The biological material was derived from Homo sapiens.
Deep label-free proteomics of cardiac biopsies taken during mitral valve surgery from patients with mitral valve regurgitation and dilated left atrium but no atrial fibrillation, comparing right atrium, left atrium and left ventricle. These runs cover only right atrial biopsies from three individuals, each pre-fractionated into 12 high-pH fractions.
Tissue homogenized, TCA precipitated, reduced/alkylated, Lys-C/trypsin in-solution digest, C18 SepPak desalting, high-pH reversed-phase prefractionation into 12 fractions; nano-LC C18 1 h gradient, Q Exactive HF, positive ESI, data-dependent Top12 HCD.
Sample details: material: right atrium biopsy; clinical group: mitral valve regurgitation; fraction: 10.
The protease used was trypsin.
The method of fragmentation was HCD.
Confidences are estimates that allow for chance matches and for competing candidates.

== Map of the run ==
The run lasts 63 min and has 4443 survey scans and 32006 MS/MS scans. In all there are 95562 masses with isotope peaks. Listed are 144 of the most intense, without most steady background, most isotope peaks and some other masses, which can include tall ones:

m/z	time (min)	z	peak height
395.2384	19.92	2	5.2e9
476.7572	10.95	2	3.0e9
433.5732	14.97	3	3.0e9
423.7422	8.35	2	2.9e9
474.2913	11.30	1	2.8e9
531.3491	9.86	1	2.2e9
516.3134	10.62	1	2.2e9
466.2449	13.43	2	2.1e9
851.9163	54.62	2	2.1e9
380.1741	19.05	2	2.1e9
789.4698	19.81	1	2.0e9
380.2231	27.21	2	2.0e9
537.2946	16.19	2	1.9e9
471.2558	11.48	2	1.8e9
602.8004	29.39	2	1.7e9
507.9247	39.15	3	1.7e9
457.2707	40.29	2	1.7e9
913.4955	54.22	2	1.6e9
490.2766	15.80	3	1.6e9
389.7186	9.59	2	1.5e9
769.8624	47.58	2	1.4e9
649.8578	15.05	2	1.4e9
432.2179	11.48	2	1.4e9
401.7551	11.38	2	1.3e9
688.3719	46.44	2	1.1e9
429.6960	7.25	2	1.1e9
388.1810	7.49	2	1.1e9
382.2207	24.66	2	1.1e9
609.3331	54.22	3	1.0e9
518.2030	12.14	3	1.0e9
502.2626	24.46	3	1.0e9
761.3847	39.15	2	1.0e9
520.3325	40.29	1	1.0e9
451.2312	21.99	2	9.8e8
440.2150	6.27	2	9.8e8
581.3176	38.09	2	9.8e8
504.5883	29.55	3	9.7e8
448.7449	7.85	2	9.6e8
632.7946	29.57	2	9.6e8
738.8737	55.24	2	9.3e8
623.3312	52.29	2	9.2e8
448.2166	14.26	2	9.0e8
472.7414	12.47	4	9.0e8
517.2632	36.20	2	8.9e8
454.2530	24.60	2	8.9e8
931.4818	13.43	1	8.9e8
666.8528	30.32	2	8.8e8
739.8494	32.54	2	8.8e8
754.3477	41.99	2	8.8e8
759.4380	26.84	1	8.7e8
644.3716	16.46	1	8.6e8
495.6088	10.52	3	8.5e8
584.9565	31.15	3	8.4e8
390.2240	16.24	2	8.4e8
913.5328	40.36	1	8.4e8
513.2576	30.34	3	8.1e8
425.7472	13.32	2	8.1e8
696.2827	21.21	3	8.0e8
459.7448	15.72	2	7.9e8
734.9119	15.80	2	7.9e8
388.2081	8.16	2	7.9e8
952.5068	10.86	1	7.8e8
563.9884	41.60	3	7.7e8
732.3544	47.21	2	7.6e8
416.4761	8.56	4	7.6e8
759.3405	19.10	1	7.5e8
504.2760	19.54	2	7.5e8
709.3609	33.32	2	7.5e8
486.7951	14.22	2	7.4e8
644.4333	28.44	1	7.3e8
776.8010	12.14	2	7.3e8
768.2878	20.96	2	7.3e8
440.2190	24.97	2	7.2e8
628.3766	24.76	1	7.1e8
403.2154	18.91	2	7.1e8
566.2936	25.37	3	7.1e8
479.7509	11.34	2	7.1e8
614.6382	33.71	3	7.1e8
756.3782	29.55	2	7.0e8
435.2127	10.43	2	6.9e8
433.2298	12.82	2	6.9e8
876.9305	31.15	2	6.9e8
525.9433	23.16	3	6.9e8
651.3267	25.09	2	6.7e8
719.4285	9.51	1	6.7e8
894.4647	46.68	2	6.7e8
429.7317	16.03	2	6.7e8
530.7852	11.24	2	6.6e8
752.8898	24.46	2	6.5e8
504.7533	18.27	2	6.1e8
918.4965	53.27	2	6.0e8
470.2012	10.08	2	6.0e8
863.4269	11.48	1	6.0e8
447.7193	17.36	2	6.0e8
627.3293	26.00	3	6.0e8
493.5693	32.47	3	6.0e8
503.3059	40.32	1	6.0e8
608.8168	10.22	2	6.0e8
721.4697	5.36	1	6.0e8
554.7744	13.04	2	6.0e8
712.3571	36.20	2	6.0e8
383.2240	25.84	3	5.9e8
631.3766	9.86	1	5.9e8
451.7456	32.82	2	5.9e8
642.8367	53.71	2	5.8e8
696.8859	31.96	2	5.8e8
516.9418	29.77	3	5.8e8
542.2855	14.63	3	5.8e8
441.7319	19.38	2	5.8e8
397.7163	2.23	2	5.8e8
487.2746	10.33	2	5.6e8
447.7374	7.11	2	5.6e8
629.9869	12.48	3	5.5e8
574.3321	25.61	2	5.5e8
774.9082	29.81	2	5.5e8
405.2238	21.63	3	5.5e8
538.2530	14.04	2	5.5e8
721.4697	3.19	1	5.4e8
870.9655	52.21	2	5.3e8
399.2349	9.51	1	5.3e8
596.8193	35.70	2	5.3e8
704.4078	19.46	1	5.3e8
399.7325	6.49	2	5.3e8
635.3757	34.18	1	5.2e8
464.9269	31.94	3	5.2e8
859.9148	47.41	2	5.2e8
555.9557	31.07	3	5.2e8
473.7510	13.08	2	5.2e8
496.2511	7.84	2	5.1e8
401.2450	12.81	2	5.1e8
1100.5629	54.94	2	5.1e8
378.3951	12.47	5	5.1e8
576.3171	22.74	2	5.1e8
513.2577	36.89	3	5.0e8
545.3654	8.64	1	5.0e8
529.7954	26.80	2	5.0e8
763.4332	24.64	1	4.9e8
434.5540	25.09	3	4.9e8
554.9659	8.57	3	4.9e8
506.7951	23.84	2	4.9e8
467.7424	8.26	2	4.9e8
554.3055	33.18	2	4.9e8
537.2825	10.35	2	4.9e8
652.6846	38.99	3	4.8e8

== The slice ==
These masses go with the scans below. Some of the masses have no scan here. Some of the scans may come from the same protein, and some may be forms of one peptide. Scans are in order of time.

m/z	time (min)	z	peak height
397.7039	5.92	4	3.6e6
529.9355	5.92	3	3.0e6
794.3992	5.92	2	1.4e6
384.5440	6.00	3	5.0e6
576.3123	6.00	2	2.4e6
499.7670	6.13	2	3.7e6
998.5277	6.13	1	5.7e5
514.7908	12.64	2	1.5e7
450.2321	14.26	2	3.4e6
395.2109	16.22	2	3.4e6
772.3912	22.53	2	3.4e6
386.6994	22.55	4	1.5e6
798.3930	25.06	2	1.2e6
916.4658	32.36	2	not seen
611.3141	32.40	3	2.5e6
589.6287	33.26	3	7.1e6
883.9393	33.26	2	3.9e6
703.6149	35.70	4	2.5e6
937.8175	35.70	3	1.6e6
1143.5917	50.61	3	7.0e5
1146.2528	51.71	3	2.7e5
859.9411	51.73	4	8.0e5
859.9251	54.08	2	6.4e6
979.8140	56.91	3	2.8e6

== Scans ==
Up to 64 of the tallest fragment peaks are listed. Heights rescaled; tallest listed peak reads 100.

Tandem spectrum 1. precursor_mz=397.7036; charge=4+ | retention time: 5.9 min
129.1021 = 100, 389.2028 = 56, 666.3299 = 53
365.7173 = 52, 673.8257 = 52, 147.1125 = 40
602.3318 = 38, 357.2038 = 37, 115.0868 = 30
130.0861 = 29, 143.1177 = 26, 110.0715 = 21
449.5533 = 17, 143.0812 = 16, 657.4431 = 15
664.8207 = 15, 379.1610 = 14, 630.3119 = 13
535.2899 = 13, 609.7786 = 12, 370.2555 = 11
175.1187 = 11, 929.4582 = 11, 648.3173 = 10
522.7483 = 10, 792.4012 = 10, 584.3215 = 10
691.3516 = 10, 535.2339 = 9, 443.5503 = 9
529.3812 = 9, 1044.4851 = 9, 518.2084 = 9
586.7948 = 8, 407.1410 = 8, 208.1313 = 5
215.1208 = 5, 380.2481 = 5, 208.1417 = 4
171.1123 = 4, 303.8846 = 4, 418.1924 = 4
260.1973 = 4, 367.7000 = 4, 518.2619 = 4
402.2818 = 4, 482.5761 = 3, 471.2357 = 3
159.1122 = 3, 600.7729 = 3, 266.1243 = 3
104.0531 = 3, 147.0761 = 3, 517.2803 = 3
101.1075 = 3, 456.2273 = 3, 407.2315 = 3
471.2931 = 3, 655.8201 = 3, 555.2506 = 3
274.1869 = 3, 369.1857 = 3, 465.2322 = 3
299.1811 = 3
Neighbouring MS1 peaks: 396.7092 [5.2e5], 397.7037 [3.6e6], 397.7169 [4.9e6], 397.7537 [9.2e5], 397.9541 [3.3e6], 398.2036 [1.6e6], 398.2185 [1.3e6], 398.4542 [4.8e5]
Identified fragments: 147.1125 (y1), 402.2818 (y3), 691.3516 (y5), 792.4012 (y6), 929.4582 (y7), 465.2322 (y7 2+), 1044.4851 (y8), 522.7483 (y8 2+), 586.7948 (y9 2+), 630.3119 (y10 2+), 673.8257 (y11 2+), 449.5533 (y11 3+), 482.5761 (y12 3+), 143.0812 (b2), 129.1021 (y1-H2O), 130.0861 (y1-NH3), 456.2273 (y7-H2O 2+), 664.8207 (y11-H2O 2+), 115.0868 (a2), 418.1924 (internal SSKD), 101.1075 (immonium K), 110.0715 (immonium H)
Top hit: AAVSSKDHTC(+57.02)EVRK
Assignment confidence: firm, 99%
Close rivals: none found

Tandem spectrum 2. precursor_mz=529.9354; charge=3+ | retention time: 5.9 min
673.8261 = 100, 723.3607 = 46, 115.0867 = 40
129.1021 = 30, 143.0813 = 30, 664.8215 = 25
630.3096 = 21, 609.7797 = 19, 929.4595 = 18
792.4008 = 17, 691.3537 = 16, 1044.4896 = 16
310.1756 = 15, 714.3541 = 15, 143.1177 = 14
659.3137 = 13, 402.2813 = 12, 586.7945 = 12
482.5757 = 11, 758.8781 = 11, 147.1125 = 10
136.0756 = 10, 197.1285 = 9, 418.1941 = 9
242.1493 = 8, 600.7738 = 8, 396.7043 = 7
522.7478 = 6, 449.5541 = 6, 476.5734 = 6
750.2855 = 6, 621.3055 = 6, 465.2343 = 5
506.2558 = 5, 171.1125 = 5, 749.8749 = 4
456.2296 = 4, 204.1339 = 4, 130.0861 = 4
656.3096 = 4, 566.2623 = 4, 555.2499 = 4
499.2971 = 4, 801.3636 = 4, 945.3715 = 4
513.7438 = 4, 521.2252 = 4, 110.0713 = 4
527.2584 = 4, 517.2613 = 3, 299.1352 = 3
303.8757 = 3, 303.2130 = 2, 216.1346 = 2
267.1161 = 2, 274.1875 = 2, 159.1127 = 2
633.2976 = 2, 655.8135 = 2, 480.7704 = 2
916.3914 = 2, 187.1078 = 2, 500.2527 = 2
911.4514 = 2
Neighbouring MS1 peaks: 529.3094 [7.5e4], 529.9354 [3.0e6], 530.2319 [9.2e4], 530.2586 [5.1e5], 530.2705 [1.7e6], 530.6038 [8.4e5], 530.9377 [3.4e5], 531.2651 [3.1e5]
The same neutral mass as scan 1, at another charge and at about the same time. Recurring here: that scan's y7 2+, y8, y8 2+, y9 2+, y10 2+, y11 2+, y11 3+ and y12 3+.
Identified fragments: 147.1125 (y1), 303.2130 (y2), 402.2813 (y3), 691.3537 (y5), 792.4008 (y6), 396.7043 (y6 2+), 929.4595 (y7), 465.2343 (y7 2+), 1044.4896 (y8), 522.7478 (y8 2+), 586.7945 (y9 2+), 630.3096 (y10 2+), 673.8261 (y11 2+), 449.5541 (y11 3+), 723.3607 (y12 2+), 482.5757 (y12 3+), 758.8781 (y13 2+), 506.2558 (y13 3+), 143.0813 (b2), 242.1493 (b3), 129.1021 (y1-H2O), 130.0861 (y1-NH3), 911.4514 (y7-H2O), 456.2296 (y7-H2O 2+), 513.7438 (y8-H2O 2+), 621.3055 (y10-H2O 2+), 664.8215 (y11-H2O 2+), 714.3541 (y12-H2O 2+), 749.8749 (y13-H2O 2+), 115.0867 (a2), 143.1177 (internal AV-CO), 159.1127 (internal VS-CO), 171.1125 (internal AV), 187.1078 (internal VS), 216.1346 (internal SK), 418.1941 (internal SSKD), 110.0713 (immonium H)
Top hit: AAVSSKDHTC(+57.02)EVRK
Assignment confidence: firm, 99%
Close rivals: none found

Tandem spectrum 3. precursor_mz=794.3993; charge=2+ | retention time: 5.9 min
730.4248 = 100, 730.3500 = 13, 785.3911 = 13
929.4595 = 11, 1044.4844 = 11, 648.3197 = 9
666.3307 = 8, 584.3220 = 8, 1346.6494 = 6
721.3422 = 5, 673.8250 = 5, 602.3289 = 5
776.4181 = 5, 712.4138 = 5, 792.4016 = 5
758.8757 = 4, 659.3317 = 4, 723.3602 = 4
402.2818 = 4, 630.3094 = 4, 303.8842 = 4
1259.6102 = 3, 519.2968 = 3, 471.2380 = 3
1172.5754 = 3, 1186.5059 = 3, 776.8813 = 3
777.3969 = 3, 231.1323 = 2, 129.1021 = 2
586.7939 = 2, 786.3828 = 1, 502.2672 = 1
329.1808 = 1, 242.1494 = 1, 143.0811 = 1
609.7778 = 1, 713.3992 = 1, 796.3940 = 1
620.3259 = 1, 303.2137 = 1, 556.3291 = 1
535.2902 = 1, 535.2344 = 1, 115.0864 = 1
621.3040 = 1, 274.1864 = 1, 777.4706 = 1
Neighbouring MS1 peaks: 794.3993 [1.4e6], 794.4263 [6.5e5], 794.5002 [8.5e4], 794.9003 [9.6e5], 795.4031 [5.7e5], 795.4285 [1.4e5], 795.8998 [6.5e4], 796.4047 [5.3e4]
Same neutral mass as scan 2, in a different charge state and at about the same time. The peaks in common include scan 2's y6, y7, y8, y9 2+, y10 2+, y11 2+, y12 2+ and y13 2+.
Identified fragments: 303.2137 (y2), 402.2818 (y3), 792.4016 (y6), 929.4595 (y7), 1044.4844 (y8), 1172.5754 (y9), 586.7939 (y9 2+), 1259.6102 (y10), 630.3094 (y10 2+), 1346.6494 (y11), 673.8250 (y11 2+), 723.3602 (y12 2+), 758.8757 (y13 2+), 143.0811 (b2), 242.1494 (b3), 329.1808 (b4), 659.3317 (b7), 796.3940 (b8), 1186.5059 (b11), 721.3422 (b13 2+), 129.1021 (y1-H2O), 621.3040 (y10-H2O 2+), 115.0864 (a2), 785.3911 (prec-H2O 2+)
Top hit: AAVSSKDHTC(+57.02)EVRK
Assignment confidence: firm, 99%
Close rivals: none found

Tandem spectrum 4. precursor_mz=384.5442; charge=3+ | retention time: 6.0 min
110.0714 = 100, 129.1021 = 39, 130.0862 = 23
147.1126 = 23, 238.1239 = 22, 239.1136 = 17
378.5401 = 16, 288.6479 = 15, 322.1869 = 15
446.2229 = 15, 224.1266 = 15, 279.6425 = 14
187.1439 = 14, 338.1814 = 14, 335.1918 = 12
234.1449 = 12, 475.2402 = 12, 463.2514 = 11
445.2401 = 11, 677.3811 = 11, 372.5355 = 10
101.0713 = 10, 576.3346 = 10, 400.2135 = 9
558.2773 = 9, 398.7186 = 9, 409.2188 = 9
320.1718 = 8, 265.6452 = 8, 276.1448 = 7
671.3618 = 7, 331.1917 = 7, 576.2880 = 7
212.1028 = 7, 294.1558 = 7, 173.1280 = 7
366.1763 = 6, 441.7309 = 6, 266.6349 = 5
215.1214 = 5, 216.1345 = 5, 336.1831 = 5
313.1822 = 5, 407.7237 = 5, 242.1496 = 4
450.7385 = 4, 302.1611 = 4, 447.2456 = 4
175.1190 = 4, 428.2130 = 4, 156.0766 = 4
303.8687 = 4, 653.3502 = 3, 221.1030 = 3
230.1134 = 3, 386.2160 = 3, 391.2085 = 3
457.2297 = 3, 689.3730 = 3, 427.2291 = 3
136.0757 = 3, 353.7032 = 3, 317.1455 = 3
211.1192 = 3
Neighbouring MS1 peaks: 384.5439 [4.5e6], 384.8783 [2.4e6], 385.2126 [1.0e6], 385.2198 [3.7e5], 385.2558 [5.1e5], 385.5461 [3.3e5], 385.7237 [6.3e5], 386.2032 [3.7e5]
Identified fragments: 147.1126 (y1), 234.1449 (y2), 335.1918 (y3), 463.2514 (y4), 576.3346 (y5), 677.3811 (y6), 407.7237 (y7 2+), 239.1136 (b2), 338.1814 (b3), 475.2402 (b4), 238.1239 (b4 2+), 576.2880 (b5), 288.6479 (b5 2+), 689.3730 (b6), 409.2188 (b7 2+), 129.1021 (y1-H2O), 130.0862 (y1-NH3), 216.1345 (y2-H2O), 445.2401 (y4-H2O), 446.2229 (y4-NH3), 398.7186 (y7-H2O 2+), 221.1030 (b2-H2O), 320.1718 (b3-H2O), 457.2297 (b4-H2O), 558.2773 (b5-H2O), 279.6425 (b5-H2O 2+), 671.3618 (b6-H2O), 336.1831 (b6-H2O 2+), 400.2135 (b7-H2O 2+), 450.7385 (b8-H2O 2+), 211.1192 (a2), 447.2456 (a4), 378.5401 (prec-H2O 3+), 212.1028 (internal QT-H2O), 230.1134 (internal QT), 242.1496 (internal IQ), 317.1455 (internal QTS), 101.0713 (immonium Q), 110.0714 (immonium H)
Top hit: HTVHTIQTSK
Assignment confidence: firm, 99%
Close rivals: none found

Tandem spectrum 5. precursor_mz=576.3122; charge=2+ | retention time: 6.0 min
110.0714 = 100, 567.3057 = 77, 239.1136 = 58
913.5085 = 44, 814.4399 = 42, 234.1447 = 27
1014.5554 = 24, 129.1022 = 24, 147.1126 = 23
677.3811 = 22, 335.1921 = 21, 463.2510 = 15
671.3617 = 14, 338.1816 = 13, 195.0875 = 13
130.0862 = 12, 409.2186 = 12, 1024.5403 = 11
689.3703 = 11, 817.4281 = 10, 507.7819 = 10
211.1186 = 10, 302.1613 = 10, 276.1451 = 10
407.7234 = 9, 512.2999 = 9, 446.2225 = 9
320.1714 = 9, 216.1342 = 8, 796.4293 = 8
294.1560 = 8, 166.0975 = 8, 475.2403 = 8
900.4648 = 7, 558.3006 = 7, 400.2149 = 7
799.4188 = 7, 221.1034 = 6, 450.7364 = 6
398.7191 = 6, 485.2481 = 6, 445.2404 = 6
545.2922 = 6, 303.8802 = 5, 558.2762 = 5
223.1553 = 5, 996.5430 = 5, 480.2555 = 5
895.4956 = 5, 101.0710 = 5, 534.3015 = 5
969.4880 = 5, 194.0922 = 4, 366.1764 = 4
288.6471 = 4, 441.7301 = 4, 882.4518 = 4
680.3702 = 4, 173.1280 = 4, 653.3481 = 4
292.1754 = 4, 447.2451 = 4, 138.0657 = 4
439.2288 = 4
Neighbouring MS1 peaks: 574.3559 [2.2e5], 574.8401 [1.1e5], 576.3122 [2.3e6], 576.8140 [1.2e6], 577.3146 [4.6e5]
The same neutral mass as scan 4, at another charge and at about the same time. The peaks in common include that scan's b6, b7 2+, y1, y2, y3, y4, y6 and y7 2+.
Identified fragments: 147.1126 (y1), 234.1447 (y2), 335.1921 (y3), 463.2510 (y4), 677.3811 (y6), 814.4399 (y7), 407.7234 (y7 2+), 913.5085 (y8), 1014.5554 (y9), 507.7819 (y9 2+), 239.1136 (b2), 338.1816 (b3), 475.2403 (b4), 288.6471 (b5 2+), 689.3703 (b6), 817.4281 (b7), 409.2186 (b7 2+), 129.1022 (y1-H2O), 130.0862 (y1-NH3), 216.1342 (y2-H2O), 445.2404 (y4-H2O), 446.2225 (y4-NH3), 796.4293 (y7-H2O), 398.7191 (y7-H2O 2+), 895.4956 (y8-H2O), 996.5430 (y9-H2O), 221.1034 (b2-H2O), 320.1714 (b3-H2O), 558.2762 (b5-H2O), 671.3617 (b6-H2O), 799.4188 (b7-H2O), 400.2149 (b7-H2O 2+), 900.4648 (b8-H2O), 450.7364 (b8-H2O 2+), 211.1186 (a2), 447.2451 (a4), 567.3057 (prec-H2O 2+), 439.2288 (internal TVHT), 480.2555 (internal HTIQ), 101.0710 (immonium Q), 110.0714 (immonium H)
Top hit: HTVHTIQTSK
Assignment confidence: firm, 99%
Close rivals: none found

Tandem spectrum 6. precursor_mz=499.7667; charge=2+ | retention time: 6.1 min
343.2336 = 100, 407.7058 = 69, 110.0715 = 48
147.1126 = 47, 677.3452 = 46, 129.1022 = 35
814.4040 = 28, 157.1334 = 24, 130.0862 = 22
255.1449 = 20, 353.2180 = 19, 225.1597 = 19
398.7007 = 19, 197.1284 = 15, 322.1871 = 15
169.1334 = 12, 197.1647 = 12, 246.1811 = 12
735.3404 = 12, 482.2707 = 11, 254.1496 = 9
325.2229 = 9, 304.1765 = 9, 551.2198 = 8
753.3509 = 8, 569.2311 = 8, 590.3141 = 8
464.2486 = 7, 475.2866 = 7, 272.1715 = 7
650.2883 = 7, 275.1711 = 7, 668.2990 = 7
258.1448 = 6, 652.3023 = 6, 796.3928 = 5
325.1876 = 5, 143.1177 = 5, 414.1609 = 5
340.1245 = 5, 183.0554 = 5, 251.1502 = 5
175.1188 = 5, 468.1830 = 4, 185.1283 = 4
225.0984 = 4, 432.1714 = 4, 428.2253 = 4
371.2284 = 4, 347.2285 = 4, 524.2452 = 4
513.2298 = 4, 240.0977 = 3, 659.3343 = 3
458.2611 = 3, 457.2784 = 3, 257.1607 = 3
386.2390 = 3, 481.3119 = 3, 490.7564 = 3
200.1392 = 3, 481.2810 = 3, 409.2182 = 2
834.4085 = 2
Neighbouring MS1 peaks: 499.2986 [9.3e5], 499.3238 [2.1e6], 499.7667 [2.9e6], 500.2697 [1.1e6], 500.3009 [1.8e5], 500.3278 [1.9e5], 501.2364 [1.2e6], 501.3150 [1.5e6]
Identified fragments: 147.1126 (y1), 246.1811 (y2), 347.2285 (y3), 475.2866 (y4), 590.3141 (y5), 677.3452 (y6), 814.4040 (y7), 407.7058 (y7 2+), 464.2486 (y8 2+), 185.1283 (b2), 322.1871 (b3), 409.2182 (b4), 524.2452 (b5), 652.3023 (b6), 753.3509 (b7), 129.1022 (y1-H2O), 130.0862 (y1-NH3), 457.2784 (y4-H2O), 458.2611 (y4-NH3), 659.3343 (y6-H2O), 796.3928 (y7-H2O), 398.7007 (y7-H2O 2+), 304.1765 (b3-H2O), 735.3404 (b7-H2O), 834.4085 (b8-H2O), 157.1334 (a2), 490.7564 (prec-H2O 2+), 225.0984 (internal HS), 251.1502 (internal LH), 340.1245 (internal HSD), 432.1714 (internal SDQT), 468.1830 (internal HSDQ), 110.0715 (immonium H)
Top hit: ALHSDQTVK
Assignment confidence: firm, 99%
Close rivals: none found

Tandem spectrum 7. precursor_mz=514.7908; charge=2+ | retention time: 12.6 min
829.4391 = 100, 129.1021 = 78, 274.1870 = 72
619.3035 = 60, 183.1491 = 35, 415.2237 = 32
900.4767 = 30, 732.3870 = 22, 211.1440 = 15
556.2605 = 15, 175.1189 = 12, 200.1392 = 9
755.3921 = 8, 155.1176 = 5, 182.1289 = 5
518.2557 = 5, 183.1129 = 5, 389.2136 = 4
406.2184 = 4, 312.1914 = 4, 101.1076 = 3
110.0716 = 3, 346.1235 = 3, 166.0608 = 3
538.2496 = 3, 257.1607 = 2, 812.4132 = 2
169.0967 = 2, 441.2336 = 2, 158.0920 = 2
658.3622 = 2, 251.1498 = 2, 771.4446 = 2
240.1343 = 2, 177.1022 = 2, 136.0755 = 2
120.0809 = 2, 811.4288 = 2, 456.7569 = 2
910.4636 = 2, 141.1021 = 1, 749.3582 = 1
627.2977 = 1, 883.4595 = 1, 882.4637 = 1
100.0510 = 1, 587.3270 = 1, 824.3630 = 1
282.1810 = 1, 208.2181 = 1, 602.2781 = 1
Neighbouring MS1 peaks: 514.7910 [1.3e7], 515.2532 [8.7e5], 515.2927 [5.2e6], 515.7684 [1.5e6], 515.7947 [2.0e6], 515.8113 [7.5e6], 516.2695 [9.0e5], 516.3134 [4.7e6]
Identified fragments: 175.1189 (y1), 274.1870 (y2), 389.2136 (y3), 518.2557 (y4), 619.3035 (y5), 732.3870 (y6), 829.4391 (y7), 415.2237 (y7 2+), 900.4767 (y8), 200.1392 (b2), 755.3921 (b7), 158.0920 (y1-NH3), 257.1607 (y2-NH3), 602.2781 (y5-NH3), 811.4288 (y7-H2O), 812.4132 (y7-NH3), 406.2184 (y7-H2O 2+), 882.4637 (y8-H2O), 182.1289 (b2-H2O), 183.1129 (b2-NH3), 101.1076 (a1), 141.1021 (internal AP-CO), 169.0967 (internal AP), 183.1491 (internal PI-CO), 211.1440 (internal PI), 282.1810 (internal API), 312.1914 (internal PIT), 346.1235 (internal TED), 441.2336 (internal PITE), 556.2605 (internal PITED), 883.4595 (y8-H2O isotope)
Top hit: KAPITEDVR
Assignment confidence: firm, 99%
Close rivals: none found

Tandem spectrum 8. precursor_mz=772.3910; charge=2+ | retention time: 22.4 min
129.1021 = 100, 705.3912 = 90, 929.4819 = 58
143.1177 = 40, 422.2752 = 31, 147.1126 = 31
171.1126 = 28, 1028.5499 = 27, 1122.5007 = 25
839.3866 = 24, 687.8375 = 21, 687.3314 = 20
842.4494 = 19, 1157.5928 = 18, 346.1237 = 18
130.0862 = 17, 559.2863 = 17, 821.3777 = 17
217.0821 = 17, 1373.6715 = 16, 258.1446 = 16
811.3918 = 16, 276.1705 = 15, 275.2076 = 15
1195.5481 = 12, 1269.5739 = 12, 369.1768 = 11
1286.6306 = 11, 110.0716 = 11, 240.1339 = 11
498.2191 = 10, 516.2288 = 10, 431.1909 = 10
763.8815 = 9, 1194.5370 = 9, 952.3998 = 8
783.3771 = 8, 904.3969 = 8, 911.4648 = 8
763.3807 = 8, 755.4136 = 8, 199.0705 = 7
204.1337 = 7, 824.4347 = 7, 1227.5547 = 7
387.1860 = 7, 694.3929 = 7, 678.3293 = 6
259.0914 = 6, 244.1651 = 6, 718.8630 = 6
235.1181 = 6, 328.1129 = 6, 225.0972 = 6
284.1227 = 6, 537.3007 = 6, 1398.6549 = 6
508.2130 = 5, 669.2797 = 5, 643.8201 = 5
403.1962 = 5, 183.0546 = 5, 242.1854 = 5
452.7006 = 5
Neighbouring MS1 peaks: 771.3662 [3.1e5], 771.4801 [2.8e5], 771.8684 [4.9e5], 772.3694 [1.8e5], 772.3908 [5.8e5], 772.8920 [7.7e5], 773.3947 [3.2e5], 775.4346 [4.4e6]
Identified fragments: 147.1126 (y1), 275.2076 (y2), 422.2752 (y3), 537.3007 (y4), 705.3912 (y6), 842.4494 (y7), 929.4819 (y8), 1028.5499 (y9), 1157.5928 (y10), 1286.6306 (y11), 643.8201 (y11 2+), 1373.6715 (y12), 687.3314 (y12 2+), 171.1126 (b2), 258.1446 (b3), 387.1860 (b4), 516.2288 (b5), 839.3866 (b8), 1122.5007 (b11), 1269.5739 (b12), 129.1021 (y1-H2O), 130.0862 (y1-NH3), 824.4347 (y7-H2O), 911.4648 (y8-H2O), 678.3293 (y12-H2O 2+), 240.1339 (b3-H2O), 369.1768 (b4-H2O), 498.2191 (b5-H2O), 821.3777 (b8-H2O), 143.1177 (a2), 811.3918 (a8), 763.3807 (prec-H2O 2+), 763.8815 (prec-NH3 2+), 199.0705 (internal SE-H2O), 217.0821 (internal SE), 225.0972 (internal SH), 235.1181 (internal HP), 259.0914 (internal EE), 276.1705 (internal FK), 284.1227 (internal PAD), 328.1129 (internal SEE-H2O), 346.1237 (internal SEE), 431.1909 (internal PADF), 559.2863 (internal PADFK), 110.0716 (immonium H), 687.8375 (y12 2+ isotope)
Top hit: GLSEEVSHPADFKK
Assignment confidence: firm, 99%
Close rivals: none found

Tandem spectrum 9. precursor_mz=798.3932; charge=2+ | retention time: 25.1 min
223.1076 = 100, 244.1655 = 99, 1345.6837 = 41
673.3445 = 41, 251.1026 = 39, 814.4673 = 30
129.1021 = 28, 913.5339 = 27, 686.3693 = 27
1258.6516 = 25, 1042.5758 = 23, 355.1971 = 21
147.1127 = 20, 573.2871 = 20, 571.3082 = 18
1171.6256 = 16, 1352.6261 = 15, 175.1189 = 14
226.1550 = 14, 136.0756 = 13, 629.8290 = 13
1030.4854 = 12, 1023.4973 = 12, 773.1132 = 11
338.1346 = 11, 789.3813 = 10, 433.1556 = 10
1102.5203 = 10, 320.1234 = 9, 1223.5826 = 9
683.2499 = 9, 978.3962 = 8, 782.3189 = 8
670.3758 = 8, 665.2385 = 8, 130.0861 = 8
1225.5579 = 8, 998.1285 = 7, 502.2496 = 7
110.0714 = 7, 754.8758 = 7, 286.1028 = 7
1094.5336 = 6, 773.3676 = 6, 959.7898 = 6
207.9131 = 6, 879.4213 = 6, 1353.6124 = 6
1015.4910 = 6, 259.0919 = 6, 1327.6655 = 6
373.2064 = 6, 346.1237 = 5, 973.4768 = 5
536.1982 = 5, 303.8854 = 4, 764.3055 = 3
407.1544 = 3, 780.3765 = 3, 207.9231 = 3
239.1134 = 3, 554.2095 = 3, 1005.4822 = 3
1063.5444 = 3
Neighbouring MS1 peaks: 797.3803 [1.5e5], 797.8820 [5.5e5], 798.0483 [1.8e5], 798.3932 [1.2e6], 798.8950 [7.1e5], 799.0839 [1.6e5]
Identified fragments: 147.1127 (y1), 244.1655 (y2), 373.2064 (y3), 502.2496 (y4), 573.2871 (y5), 686.3693 (y6), 814.4673 (y7), 913.5339 (y8), 1042.5758 (y9), 1171.6256 (y10), 1258.6516 (y11), 629.8290 (y11 2+), 1345.6837 (y12), 673.3445 (y12 2+), 754.8758 (y13 2+), 251.1026 (b2), 338.1346 (b3), 554.2095 (b5), 683.2499 (b6), 782.3189 (b7), 1023.4973 (b9), 1094.5336 (b10), 1223.5826 (b11), 1352.6261 (b12), 129.1021 (y1-H2O), 130.0861 (y1-NH3), 226.1550 (y2-H2O), 355.1971 (y3-H2O), 1327.6655 (y12-H2O), 320.1234 (b3-H2O), 407.1544 (b4-H2O), 536.1982 (b5-H2O), 665.2385 (b6-H2O), 764.3055 (b7-H2O), 1005.4822 (b9-H2O), 223.1076 (a2), 789.3813 (prec-H2O 2+), 259.0919 (internal EE), 346.1237 (internal SEE), 433.1556 (internal SSEE), 136.0756 (immonium Y)
Top hit: SYSSEEVKLAEEPK
Assignment confidence: firm, 99%
Close rivals: none found

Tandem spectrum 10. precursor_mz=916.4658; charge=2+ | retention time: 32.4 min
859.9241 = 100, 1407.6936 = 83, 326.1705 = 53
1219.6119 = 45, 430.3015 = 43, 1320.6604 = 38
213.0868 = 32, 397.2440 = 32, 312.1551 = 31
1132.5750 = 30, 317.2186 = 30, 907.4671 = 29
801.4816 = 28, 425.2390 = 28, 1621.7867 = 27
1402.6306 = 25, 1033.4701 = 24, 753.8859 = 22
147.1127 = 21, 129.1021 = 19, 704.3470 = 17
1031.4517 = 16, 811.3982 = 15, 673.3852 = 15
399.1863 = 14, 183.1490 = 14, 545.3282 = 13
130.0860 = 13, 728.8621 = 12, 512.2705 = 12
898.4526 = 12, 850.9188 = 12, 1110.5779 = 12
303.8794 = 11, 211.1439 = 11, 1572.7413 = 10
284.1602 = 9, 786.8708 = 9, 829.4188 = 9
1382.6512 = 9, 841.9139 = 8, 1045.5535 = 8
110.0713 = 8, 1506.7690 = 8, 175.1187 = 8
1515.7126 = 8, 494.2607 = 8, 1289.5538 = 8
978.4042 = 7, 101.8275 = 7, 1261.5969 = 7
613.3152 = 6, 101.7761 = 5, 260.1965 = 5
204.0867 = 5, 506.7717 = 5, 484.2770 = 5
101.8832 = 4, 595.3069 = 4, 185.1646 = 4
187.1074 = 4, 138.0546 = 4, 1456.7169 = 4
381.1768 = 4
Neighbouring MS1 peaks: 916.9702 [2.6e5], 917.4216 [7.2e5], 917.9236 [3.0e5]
Identified fragments: 147.1127 (y1), 260.1965 (y2), 317.2186 (y3), 430.3015 (y4), 545.3282 (y5), 673.3852 (y6), 801.4816 (y7), 1045.5535 (y9), 1132.5750 (y10), 1219.6119 (y11), 1320.6604 (y12), 1407.6936 (y13), 704.3470 (y13 2+), 1506.7690 (y14), 753.8859 (y14 2+), 1621.7867 (y15), 811.3982 (y15 2+), 859.9241 (y16 2+), 211.1439 (b2), 326.1705 (b3), 425.2390 (b4), 512.2705 (b5), 613.3152 (b6), 1031.4517 (b10), 1402.6306 (b13), 1515.7126 (b14), 1572.7413 (b15), 786.8708 (b15 2+), 129.1021 (y1-H2O), 130.0860 (y1-NH3), 850.9188 (y16-H2O 2+), 494.2607 (b5-H2O), 595.3069 (b6-H2O), 183.1490 (a2), 397.2440 (a4), 484.2770 (a5), 907.4671 (prec-H2O 2+), 187.1074 (internal VS), 213.0868 (internal PD), 312.1551 (internal PDV), 399.1863 (internal PDVS)
Top hit: LPDVSTSSEDKQDLGIK
Assignment confidence: firm, 99%
Close rivals: none found

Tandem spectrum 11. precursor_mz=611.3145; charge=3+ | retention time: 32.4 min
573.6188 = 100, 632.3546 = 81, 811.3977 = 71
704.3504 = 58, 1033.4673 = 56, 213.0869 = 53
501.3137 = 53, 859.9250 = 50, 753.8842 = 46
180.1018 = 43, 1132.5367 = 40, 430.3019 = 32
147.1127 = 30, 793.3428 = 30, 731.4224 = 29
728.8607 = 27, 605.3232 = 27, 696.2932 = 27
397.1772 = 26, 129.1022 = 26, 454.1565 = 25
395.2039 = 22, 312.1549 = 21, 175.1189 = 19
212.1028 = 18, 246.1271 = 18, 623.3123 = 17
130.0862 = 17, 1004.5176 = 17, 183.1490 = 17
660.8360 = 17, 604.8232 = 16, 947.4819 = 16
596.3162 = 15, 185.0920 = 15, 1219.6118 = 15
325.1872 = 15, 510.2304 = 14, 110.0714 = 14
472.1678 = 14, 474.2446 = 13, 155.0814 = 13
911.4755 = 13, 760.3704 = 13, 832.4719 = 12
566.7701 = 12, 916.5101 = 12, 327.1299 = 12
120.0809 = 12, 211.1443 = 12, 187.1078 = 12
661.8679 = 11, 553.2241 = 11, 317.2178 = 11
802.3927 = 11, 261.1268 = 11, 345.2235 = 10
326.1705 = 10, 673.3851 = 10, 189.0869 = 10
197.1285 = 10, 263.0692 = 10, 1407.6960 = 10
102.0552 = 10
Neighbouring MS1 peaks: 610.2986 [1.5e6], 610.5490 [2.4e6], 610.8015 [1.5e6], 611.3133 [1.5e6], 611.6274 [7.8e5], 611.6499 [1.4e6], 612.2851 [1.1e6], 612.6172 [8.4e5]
Same neutral mass as scan 10, in a different charge state and at about the same time. Shared peaks include scan 10's y4, y6, y11, y13, y13 2+, y14 2+, y15 2+ and y16 2+.
Identified fragments: 147.1127 (y1), 317.2178 (y3), 430.3019 (y4), 673.3851 (y6), 916.5101 (y8), 1219.6118 (y11), 660.8360 (y12 2+), 1407.6960 (y13), 704.3504 (y13 2+), 753.8842 (y14 2+), 811.3977 (y15 2+), 859.9250 (y16 2+), 573.6188 (y16 3+), 211.1443 (b2), 326.1705 (b3), 129.1022 (y1-H2O), 130.0862 (y1-NH3), 802.3927 (y15-H2O 2+), 183.1490 (a2), 312.1549 (internal PDV), 102.0552 (immonium E)
Top hit: LPDVSTSSEDKQDLGIK
Assignment confidence: firm, 99%
Close rivals: none found

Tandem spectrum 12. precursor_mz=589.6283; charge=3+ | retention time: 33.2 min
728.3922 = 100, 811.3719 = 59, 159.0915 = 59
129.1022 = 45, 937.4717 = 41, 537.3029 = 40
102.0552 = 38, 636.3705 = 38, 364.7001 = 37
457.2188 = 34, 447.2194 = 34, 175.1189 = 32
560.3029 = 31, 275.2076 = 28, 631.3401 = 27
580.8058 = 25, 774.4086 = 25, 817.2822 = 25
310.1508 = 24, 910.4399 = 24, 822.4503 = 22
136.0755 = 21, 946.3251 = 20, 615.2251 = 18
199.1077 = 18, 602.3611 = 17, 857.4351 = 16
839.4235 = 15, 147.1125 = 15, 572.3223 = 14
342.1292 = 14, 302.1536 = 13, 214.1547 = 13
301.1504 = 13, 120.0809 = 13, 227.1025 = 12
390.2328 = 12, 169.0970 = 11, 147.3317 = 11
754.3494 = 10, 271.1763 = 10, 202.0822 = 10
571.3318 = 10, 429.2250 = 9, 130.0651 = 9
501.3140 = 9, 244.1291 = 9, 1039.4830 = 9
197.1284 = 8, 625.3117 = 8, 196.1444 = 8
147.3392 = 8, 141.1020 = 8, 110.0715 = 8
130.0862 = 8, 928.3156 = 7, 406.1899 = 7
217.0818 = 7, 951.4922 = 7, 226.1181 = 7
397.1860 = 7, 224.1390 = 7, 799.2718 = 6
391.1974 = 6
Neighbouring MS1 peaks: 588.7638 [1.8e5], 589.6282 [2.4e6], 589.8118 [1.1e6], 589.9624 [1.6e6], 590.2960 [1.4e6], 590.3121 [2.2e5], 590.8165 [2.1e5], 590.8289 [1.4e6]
Identified fragments: 147.1125 (y1), 447.2194 (y4), 560.3029 (y5), 631.3401 (y6), 728.3922 (y7), 364.7001 (y7 2+), 857.4351 (y8), 429.2250 (y8 2+), 310.1508 (b3), 457.2188 (b4), 625.3117 (b6), 754.3494 (b7), 811.3719 (b8), 406.1899 (b8 2+), 910.4399 (b9), 1039.4830 (b10), 129.1022 (y1-H2O), 130.0862 (y1-NH3), 839.4235 (y8-H2O), 397.1860 (b8-H2O 2+), 102.0552 (immonium E), 110.0715 (immonium H), 120.0809 (immonium F)
Top hit: TAHFPAEGVEPALGNEK
Assignment confidence: firm, 99%
Close rivals: none found
Another precursor seems to contribute: QLYGDTGVLGR (2+, m/z 589.81): 175.1189 (y1), 501.3140 (y5), 602.3611 (y6), 774.4086 (y8), 937.4717 (y9)

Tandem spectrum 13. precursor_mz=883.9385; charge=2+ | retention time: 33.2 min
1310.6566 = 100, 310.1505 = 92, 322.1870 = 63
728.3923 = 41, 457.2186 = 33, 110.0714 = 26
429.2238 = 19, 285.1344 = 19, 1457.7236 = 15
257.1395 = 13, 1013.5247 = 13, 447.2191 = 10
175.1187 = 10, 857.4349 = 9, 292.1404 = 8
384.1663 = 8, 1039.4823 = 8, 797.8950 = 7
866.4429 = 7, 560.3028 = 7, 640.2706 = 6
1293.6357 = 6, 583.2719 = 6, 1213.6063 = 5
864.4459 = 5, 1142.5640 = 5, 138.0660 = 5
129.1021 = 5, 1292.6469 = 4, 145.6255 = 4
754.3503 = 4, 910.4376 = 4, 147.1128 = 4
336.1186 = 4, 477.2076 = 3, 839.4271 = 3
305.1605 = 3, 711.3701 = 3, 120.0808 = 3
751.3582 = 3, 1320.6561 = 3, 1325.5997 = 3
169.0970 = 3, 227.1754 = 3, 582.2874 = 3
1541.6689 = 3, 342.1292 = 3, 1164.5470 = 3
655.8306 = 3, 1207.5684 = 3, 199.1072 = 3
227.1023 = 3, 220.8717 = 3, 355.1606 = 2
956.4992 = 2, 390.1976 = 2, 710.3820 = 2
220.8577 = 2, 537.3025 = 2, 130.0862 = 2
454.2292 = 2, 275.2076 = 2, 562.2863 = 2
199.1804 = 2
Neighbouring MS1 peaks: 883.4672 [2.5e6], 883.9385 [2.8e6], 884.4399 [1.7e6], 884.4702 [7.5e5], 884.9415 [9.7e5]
The same neutral mass as scan 12, at another charge and at about the same time. The peaks in common include that scan's b9, b10, y1, y4, y5, y7, y8 and y8 2+.
Identified fragments: 147.1128 (y1), 390.1976 (y3), 447.2191 (y4), 560.3028 (y5), 728.3923 (y7), 857.4349 (y8), 429.2238 (y8 2+), 956.4992 (y9), 1013.5247 (y10), 1142.5640 (y11), 1213.6063 (y12), 1310.6566 (y13), 655.8306 (y13 2+), 1457.7236 (y14), 797.8950 (y15 2+), 310.1505 (b3), 457.2186 (b4), 754.3503 (b7), 910.4376 (b9), 1039.4823 (b10), 1207.5684 (b12), 1320.6561 (b13), 129.1021 (y1-H2O), 130.0862 (y1-NH3), 710.3820 (y7-H2O), 711.3701 (y7-NH3), 839.4271 (y8-H2O), 1292.6469 (y13-H2O), 1293.6357 (y13-NH3), 292.1404 (b3-H2O), 169.0970 (internal PA), 199.1072 (internal EP-CO), 227.1023 (internal EP), 257.1395 (internal HF-CO), 285.1344 (internal HF), 355.1606 (internal PAEG), 454.2292 (internal PAEGV), 582.2874 (internal PALGNE), 583.2719 (internal PAEGVE), 110.0714 (immonium H), 120.0808 (immonium F)
Top hit: TAHFPAEGVEPALGNEK
Assignment confidence: firm, 99%
Close rivals: none found

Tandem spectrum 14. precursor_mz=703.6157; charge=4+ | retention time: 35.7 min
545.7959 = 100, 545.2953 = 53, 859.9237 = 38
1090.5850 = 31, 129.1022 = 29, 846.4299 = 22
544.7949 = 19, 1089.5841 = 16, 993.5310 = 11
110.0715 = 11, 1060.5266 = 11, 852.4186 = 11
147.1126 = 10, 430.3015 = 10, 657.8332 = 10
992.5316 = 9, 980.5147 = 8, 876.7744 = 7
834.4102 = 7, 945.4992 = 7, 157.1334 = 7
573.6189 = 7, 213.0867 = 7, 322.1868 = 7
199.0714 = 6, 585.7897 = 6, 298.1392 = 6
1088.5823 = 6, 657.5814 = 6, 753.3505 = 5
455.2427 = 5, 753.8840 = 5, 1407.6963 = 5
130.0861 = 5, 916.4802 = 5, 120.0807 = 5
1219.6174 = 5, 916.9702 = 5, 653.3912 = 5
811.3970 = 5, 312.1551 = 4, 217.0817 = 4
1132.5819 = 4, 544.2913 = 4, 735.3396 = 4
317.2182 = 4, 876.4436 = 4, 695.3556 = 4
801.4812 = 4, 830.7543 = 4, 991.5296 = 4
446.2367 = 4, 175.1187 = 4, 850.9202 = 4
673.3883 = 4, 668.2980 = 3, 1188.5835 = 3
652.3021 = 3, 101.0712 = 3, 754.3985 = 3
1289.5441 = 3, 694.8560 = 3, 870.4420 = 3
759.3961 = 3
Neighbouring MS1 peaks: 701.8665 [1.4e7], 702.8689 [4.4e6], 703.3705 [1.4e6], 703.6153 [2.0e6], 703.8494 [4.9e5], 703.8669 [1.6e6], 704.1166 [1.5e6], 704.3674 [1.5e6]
Relative to scan 11, the neutral mass is about 979.51 Da heavier. Shared peaks include that scan's y4, y6, y11, y13, y14 2+, y15 2+, y16 2+ and y16 3+.
Identified fragments: 147.1126 (y1), 317.2182 (y3), 430.3015 (y4), 673.3883 (y6), 801.4812 (y7), 1132.5819 (y10), 1219.6174 (y11), 1407.6963 (y13), 753.8840 (y14 2+), 811.3970 (y15 2+), 859.9237 (y16 2+), 573.6189 (y16 3+), 830.7543 (y23 3+), 876.4436 (y24 3+), 657.5814 (y24 4+), 322.1868 (b3), 652.3021 (b6), 753.3505 (b7), 852.4186 (b8), 980.5147 (b9), 129.1022 (y1-H2O), 130.0861 (y1-NH3), 850.9202 (y16-H2O 2+), 735.3396 (b7-H2O), 834.4102 (b8-H2O), 157.1334 (a2), 312.1551 (internal PDV), 101.0712 (immonium Q), 110.0715 (immonium H), 657.8332 (y24 4+ isotope), 876.7744 (y24 3+ isotope)
Top hit: ALHSDQTVKLPDVSTSSEDKQDLGIK
Assignment confidence: firm, 99%
Close rivals: none found
Another precursor seems to contribute: FAQDVSQDDLIR (2+, m/z 703.85): 175.1187 (y1), 759.3961 (y6), 846.4299 (y7), 945.4992 (y8), 1060.5266 (y9), 1188.5835 (y10)

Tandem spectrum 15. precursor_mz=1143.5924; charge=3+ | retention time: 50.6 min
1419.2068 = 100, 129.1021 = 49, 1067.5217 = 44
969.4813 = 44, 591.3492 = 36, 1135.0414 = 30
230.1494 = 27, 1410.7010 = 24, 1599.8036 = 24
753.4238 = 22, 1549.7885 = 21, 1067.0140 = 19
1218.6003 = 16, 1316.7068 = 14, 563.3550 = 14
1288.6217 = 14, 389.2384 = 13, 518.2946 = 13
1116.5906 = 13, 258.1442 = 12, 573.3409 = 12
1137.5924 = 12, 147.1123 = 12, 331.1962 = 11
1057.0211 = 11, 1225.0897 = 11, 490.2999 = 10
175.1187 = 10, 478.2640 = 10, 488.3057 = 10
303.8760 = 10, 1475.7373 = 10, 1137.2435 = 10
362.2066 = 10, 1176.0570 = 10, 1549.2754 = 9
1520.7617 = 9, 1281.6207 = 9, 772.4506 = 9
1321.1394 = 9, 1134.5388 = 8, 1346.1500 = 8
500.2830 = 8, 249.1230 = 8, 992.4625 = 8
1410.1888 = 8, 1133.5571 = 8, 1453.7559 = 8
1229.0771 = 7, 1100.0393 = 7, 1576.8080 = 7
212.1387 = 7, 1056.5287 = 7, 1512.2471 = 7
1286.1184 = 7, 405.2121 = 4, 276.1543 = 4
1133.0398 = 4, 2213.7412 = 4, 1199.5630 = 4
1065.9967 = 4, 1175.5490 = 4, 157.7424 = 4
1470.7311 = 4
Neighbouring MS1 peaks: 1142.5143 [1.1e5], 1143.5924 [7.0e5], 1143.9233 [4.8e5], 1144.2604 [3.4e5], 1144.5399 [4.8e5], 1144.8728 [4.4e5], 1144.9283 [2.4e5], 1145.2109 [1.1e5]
Identified fragments: 147.1123 (y1), 276.1543 (y2), 389.2384 (y3), 488.3057 (y4), 772.4506 (y7), 1116.5906 (y10), 1316.7068 (y12), 1453.7559 (y13), 1229.0771 (y21 2+), 1321.1394 (y23 2+), 1419.2068 (y25 2+), 1475.7373 (y26 2+), 1549.2754 (y27 2+), 1599.8036 (y28 2+), 230.1494 (b2), 331.1962 (b3), 478.2640 (b4), 591.3492 (b5), 1056.5287 (b18 2+), 1100.0393 (b19 2+), 1470.7311 (b26 2+), 1576.8080 (b28 2+), 129.1021 (y1-H2O), 258.1442 (y2-H2O), 1549.7885 (y14-H2O), 1410.1888 (y25-H2O 2+), 1410.7010 (y25-NH3 2+), 212.1387 (b2-H2O), 573.3409 (b5-H2O), 563.3550 (a5), 1137.2435 (prec-H2O 3+), 1137.5924 (prec-NH3 3+), 249.1230 (internal TF), 362.2066 (internal TFL), 490.2999 (internal KTFL), 1057.0211 (b18 2+ isotope)
Top hit: TKTFLPVALSC(+57.02)RDEIENHSLSQEGNLVLEK via the M+1 peak
Assignment confidence: firm, 99%
Close rivals: none found

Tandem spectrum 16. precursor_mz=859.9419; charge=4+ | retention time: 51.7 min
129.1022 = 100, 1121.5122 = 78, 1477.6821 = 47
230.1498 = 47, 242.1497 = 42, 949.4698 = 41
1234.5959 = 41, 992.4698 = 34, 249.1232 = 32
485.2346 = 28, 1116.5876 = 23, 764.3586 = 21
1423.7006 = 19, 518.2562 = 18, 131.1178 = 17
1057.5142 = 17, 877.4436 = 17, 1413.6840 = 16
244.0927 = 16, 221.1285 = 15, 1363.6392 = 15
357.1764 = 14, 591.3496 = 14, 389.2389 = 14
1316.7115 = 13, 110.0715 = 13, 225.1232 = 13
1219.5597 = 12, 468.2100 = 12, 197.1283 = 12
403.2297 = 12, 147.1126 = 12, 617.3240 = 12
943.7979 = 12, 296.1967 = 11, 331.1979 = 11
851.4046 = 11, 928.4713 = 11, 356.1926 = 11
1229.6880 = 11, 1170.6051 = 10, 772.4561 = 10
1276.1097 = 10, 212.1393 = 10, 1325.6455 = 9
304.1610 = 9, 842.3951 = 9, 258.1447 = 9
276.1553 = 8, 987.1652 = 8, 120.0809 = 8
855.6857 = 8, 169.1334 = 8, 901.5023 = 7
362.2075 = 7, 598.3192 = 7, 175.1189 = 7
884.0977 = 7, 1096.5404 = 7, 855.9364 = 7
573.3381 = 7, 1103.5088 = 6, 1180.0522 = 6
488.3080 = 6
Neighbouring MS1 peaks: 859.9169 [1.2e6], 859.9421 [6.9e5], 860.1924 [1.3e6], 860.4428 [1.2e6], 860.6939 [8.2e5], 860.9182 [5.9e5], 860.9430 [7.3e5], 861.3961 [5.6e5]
Identified fragments: 147.1126 (y1), 276.1553 (y2), 389.2389 (y3), 488.3080 (y4), 772.4561 (y7), 901.5023 (y8), 1116.5876 (y10), 1316.7115 (y12), 1219.5597 (y21 2+), 1276.1097 (y22 2+), 1325.6455 (y23 2+), 884.0977 (y23 3+), 1423.7006 (y25 2+), 949.4698 (y25 3+), 987.1652 (y26 3+), 230.1498 (b2), 331.1979 (b3), 591.3496 (b5), 129.1022 (y1-H2O), 258.1447 (y2-H2O), 212.1393 (b2-H2O), 573.3381 (b5-H2O), 855.6857 (prec-NH3 4+), 296.1967 (internal PVV), 357.1764 (internal IEN), 362.2075 (internal TFL), 110.0715 (immonium H), 120.0809 (immonium F), 855.9364 (prec-NH3 4+ isotope)
Top hit: TKTFLPVVLSC(+57.02)HDEIENHSLSQEGNLVLEK
Assignment confidence: firm, 99%
Close rivals: none found
Another precursor seems to contribute: LQNEIEDLM(+15.99)VDVER (2+, m/z 859.92): 175.1189 (y1), 242.1497 (b2), 304.1610 (y2), 356.1926 (b3), 403.2297 (y3), 485.2346 (b4), 518.2562 (y4), 598.3192 (b5), 617.3240 (y5), 764.3586 (y6), 877.4436 (y7), 992.4698 (y8), 1121.5122 (y9), 1234.5959 (y10), 1363.6392 (y11), 1477.6821 (y12)

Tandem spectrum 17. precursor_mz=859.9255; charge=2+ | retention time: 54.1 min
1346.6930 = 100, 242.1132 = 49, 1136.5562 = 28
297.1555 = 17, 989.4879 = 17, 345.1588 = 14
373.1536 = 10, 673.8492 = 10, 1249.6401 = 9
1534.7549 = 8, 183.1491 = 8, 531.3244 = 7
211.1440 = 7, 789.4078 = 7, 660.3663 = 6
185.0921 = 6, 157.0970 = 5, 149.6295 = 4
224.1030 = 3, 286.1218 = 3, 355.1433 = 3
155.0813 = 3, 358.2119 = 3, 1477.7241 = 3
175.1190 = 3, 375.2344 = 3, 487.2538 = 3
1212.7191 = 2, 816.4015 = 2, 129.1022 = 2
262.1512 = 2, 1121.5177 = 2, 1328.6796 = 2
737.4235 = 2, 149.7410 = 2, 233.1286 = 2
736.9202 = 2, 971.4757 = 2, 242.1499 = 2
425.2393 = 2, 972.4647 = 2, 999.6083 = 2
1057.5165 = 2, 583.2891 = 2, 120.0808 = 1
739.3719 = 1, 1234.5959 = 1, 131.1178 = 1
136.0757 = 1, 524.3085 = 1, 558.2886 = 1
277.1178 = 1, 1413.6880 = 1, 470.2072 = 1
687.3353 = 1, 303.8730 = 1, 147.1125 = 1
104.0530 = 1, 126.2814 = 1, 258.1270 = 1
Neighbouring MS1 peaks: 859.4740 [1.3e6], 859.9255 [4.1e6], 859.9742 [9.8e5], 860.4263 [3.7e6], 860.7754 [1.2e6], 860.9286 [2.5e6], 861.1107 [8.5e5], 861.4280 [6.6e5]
Identified fragments: 175.1190 (y1), 262.1512 (y2), 375.2344 (y3), 531.3244 (y5), 660.3663 (y6), 789.4078 (y7), 989.4879 (y9), 1136.5562 (y10), 1249.6401 (y11), 1346.6930 (y12), 673.8492 (y12 2+), 1477.7241 (y13), 739.3719 (y13 2+), 1534.7549 (y14), 816.4015 (y15 2+), 185.0921 (b2), 242.1132 (b3), 373.1536 (b4), 470.2072 (b5), 583.2891 (b6), 358.2119 (y3-NH3), 971.4757 (y9-H2O), 972.4647 (y9-NH3), 1328.6796 (y12-H2O), 224.1030 (b3-H2O), 355.1433 (b4-H2O), 157.0970 (a2), 345.1588 (a4), 155.0813 (internal PG), 183.1491 (internal PL-CO), 211.1440 (internal PL), 277.1178 (internal FE), 286.1218 (internal PGM), 487.2538 (internal PLFE), 558.2886 (internal PLFEA), 687.3353 (internal PLFEAE), 104.0530 (immonium M), 120.0808 (immonium F)
Top hit: SPGMPLFEAEEGVLSR
Assignment confidence: firm, 99%
Close rivals: none found

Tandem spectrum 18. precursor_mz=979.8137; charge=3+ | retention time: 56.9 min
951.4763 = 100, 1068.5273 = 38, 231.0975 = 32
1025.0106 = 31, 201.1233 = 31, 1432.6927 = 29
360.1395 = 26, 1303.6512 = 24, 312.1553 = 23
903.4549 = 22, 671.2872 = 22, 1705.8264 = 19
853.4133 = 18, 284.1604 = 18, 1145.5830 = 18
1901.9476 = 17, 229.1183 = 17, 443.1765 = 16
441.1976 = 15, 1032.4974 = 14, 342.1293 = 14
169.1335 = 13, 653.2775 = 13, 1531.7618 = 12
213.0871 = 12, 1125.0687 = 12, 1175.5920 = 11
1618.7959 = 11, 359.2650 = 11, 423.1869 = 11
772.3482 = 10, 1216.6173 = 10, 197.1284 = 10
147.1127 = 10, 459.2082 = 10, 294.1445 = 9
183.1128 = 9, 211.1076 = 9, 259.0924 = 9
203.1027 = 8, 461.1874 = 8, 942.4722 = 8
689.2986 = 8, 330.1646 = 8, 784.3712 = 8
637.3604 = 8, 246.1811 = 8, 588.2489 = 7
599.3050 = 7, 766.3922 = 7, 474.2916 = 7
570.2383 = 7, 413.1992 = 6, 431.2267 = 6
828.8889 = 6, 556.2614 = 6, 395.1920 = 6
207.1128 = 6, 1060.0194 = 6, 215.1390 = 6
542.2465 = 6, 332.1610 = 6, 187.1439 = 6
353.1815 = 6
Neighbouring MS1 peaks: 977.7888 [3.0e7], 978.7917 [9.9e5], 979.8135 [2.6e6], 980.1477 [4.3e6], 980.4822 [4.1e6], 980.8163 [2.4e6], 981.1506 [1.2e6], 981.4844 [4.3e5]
Identified fragments: 147.1127 (y1), 246.1811 (y2), 359.2650 (y3), 474.2916 (y4), 637.3604 (y5), 766.3922 (y6), 903.4549 (y7), 1032.4974 (y8), 1145.5830 (y9), 1216.6173 (y10), 1303.6512 (y11), 1432.6927 (y12), 1531.7618 (y13), 1618.7959 (y14), 1705.8264 (y15), 853.4133 (y15 2+), 1901.9476 (y17), 951.4763 (y17 2+), 1025.0106 (y18 2+), 1068.5273 (y19 2+), 1125.0687 (y20 2+), 1175.5920 (y21 2+), 229.1183 (b2), 330.1646 (b3), 459.2082 (b4), 588.2489 (b5), 689.2986 (b6), 942.4722 (y17-H2O 2+), 1060.0194 (y19-NH3 2+), 211.1076 (b2-H2O), 312.1553 (b3-H2O), 441.1976 (b4-H2O), 570.2383 (b5-H2O), 671.2872 (b6-H2O), 784.3712 (b7-H2O), 201.1233 (a2), 169.1335 (internal PV-CO), 187.1439 (internal TI-CO), 197.1284 (internal PV), 203.1027 (internal TE-CO), 213.0871 (internal TE-H2O), 215.1390 (internal TI), 231.0975 (internal TE), 259.0924 (internal EE), 284.1604 (internal PVS), 332.1610 (internal SFP), 342.1293 (internal TEE-H2O), 360.1395 (internal TEE), 431.2267 (internal SFPV), 461.1874 (internal TEET), 599.3050 (internal PVSSVE)
Top hit: EVTEETISFPVSSVESALEHEYDLVK
Assignment confidence: firm, 99%
Close rivals: none found

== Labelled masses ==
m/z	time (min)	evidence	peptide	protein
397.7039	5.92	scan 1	AAVSSKDHTC(+57.02)EVRK	CMYA5
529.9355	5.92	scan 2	AAVSSKDHTC(+57.02)EVRK	CMYA5
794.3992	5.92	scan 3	AAVSSKDHTC(+57.02)EVRK	CMYA5
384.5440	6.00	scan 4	HTVHTIQTSK	CMYA5
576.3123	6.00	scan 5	HTVHTIQTSK	CMYA5
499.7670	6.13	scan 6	ALHSDQTVK	CMYA5
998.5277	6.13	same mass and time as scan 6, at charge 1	ALHSDQTVK	CMYA5
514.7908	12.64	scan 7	KAPITEDVR	CMYA5
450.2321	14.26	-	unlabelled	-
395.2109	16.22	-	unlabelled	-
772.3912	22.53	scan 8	GLSEEVSHPADFKK	CMYA5
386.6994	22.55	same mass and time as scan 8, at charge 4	GLSEEVSHPADFKK	CMYA5
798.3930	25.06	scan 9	SYSSEEVKLAEEPK	CMYA5
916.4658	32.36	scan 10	LPDVSTSSEDKQDLGIK	CMYA5
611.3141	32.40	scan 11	LPDVSTSSEDKQDLGIK	CMYA5
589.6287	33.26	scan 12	TAHFPAEGVEPALGNEK	CMYA5
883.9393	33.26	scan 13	TAHFPAEGVEPALGNEK	CMYA5
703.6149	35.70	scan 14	ALHSDQTVKLPDVSTSSEDKQDLGIK	CMYA5
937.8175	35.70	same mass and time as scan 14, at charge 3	ALHSDQTVKLPDVSTSSEDKQDLGIK	CMYA5
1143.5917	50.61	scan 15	TKTFLPVALSC(+57.02)RDEIENHSLSQEGNLVLEK via the M+1 peak	CMYA5
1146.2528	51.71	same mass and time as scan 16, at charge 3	TKTFLPVVLSC(+57.02)HDEIENHSLSQEGNLVLEK	CMYA5
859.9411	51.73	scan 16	TKTFLPVVLSC(+57.02)HDEIENHSLSQEGNLVLEK	CMYA5
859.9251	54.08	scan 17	SPGMPLFEAEEGVLSR	CMYA5
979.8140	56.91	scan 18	EVTEETISFPVSSVESALEHEYDLVK	CMYA5

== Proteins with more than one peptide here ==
- Scans 1, 2, 3, 4, 5, 6, 7, 8, 9, 10, 11, 12, 13, 14, 15, 16, 17 and 18: 13 peptides of Cardiomyopathy-associated protein 5 (CMYA5, Q8N3K9). These scans cover residues 1750-1763, 1827-1852, 1931-1944, 1979-1992, 2071-2087, 2632-2661, 2720-2749, 2846-2855, 3085-3110, 3152-3167 and 3322-3330 of its 4069 residues.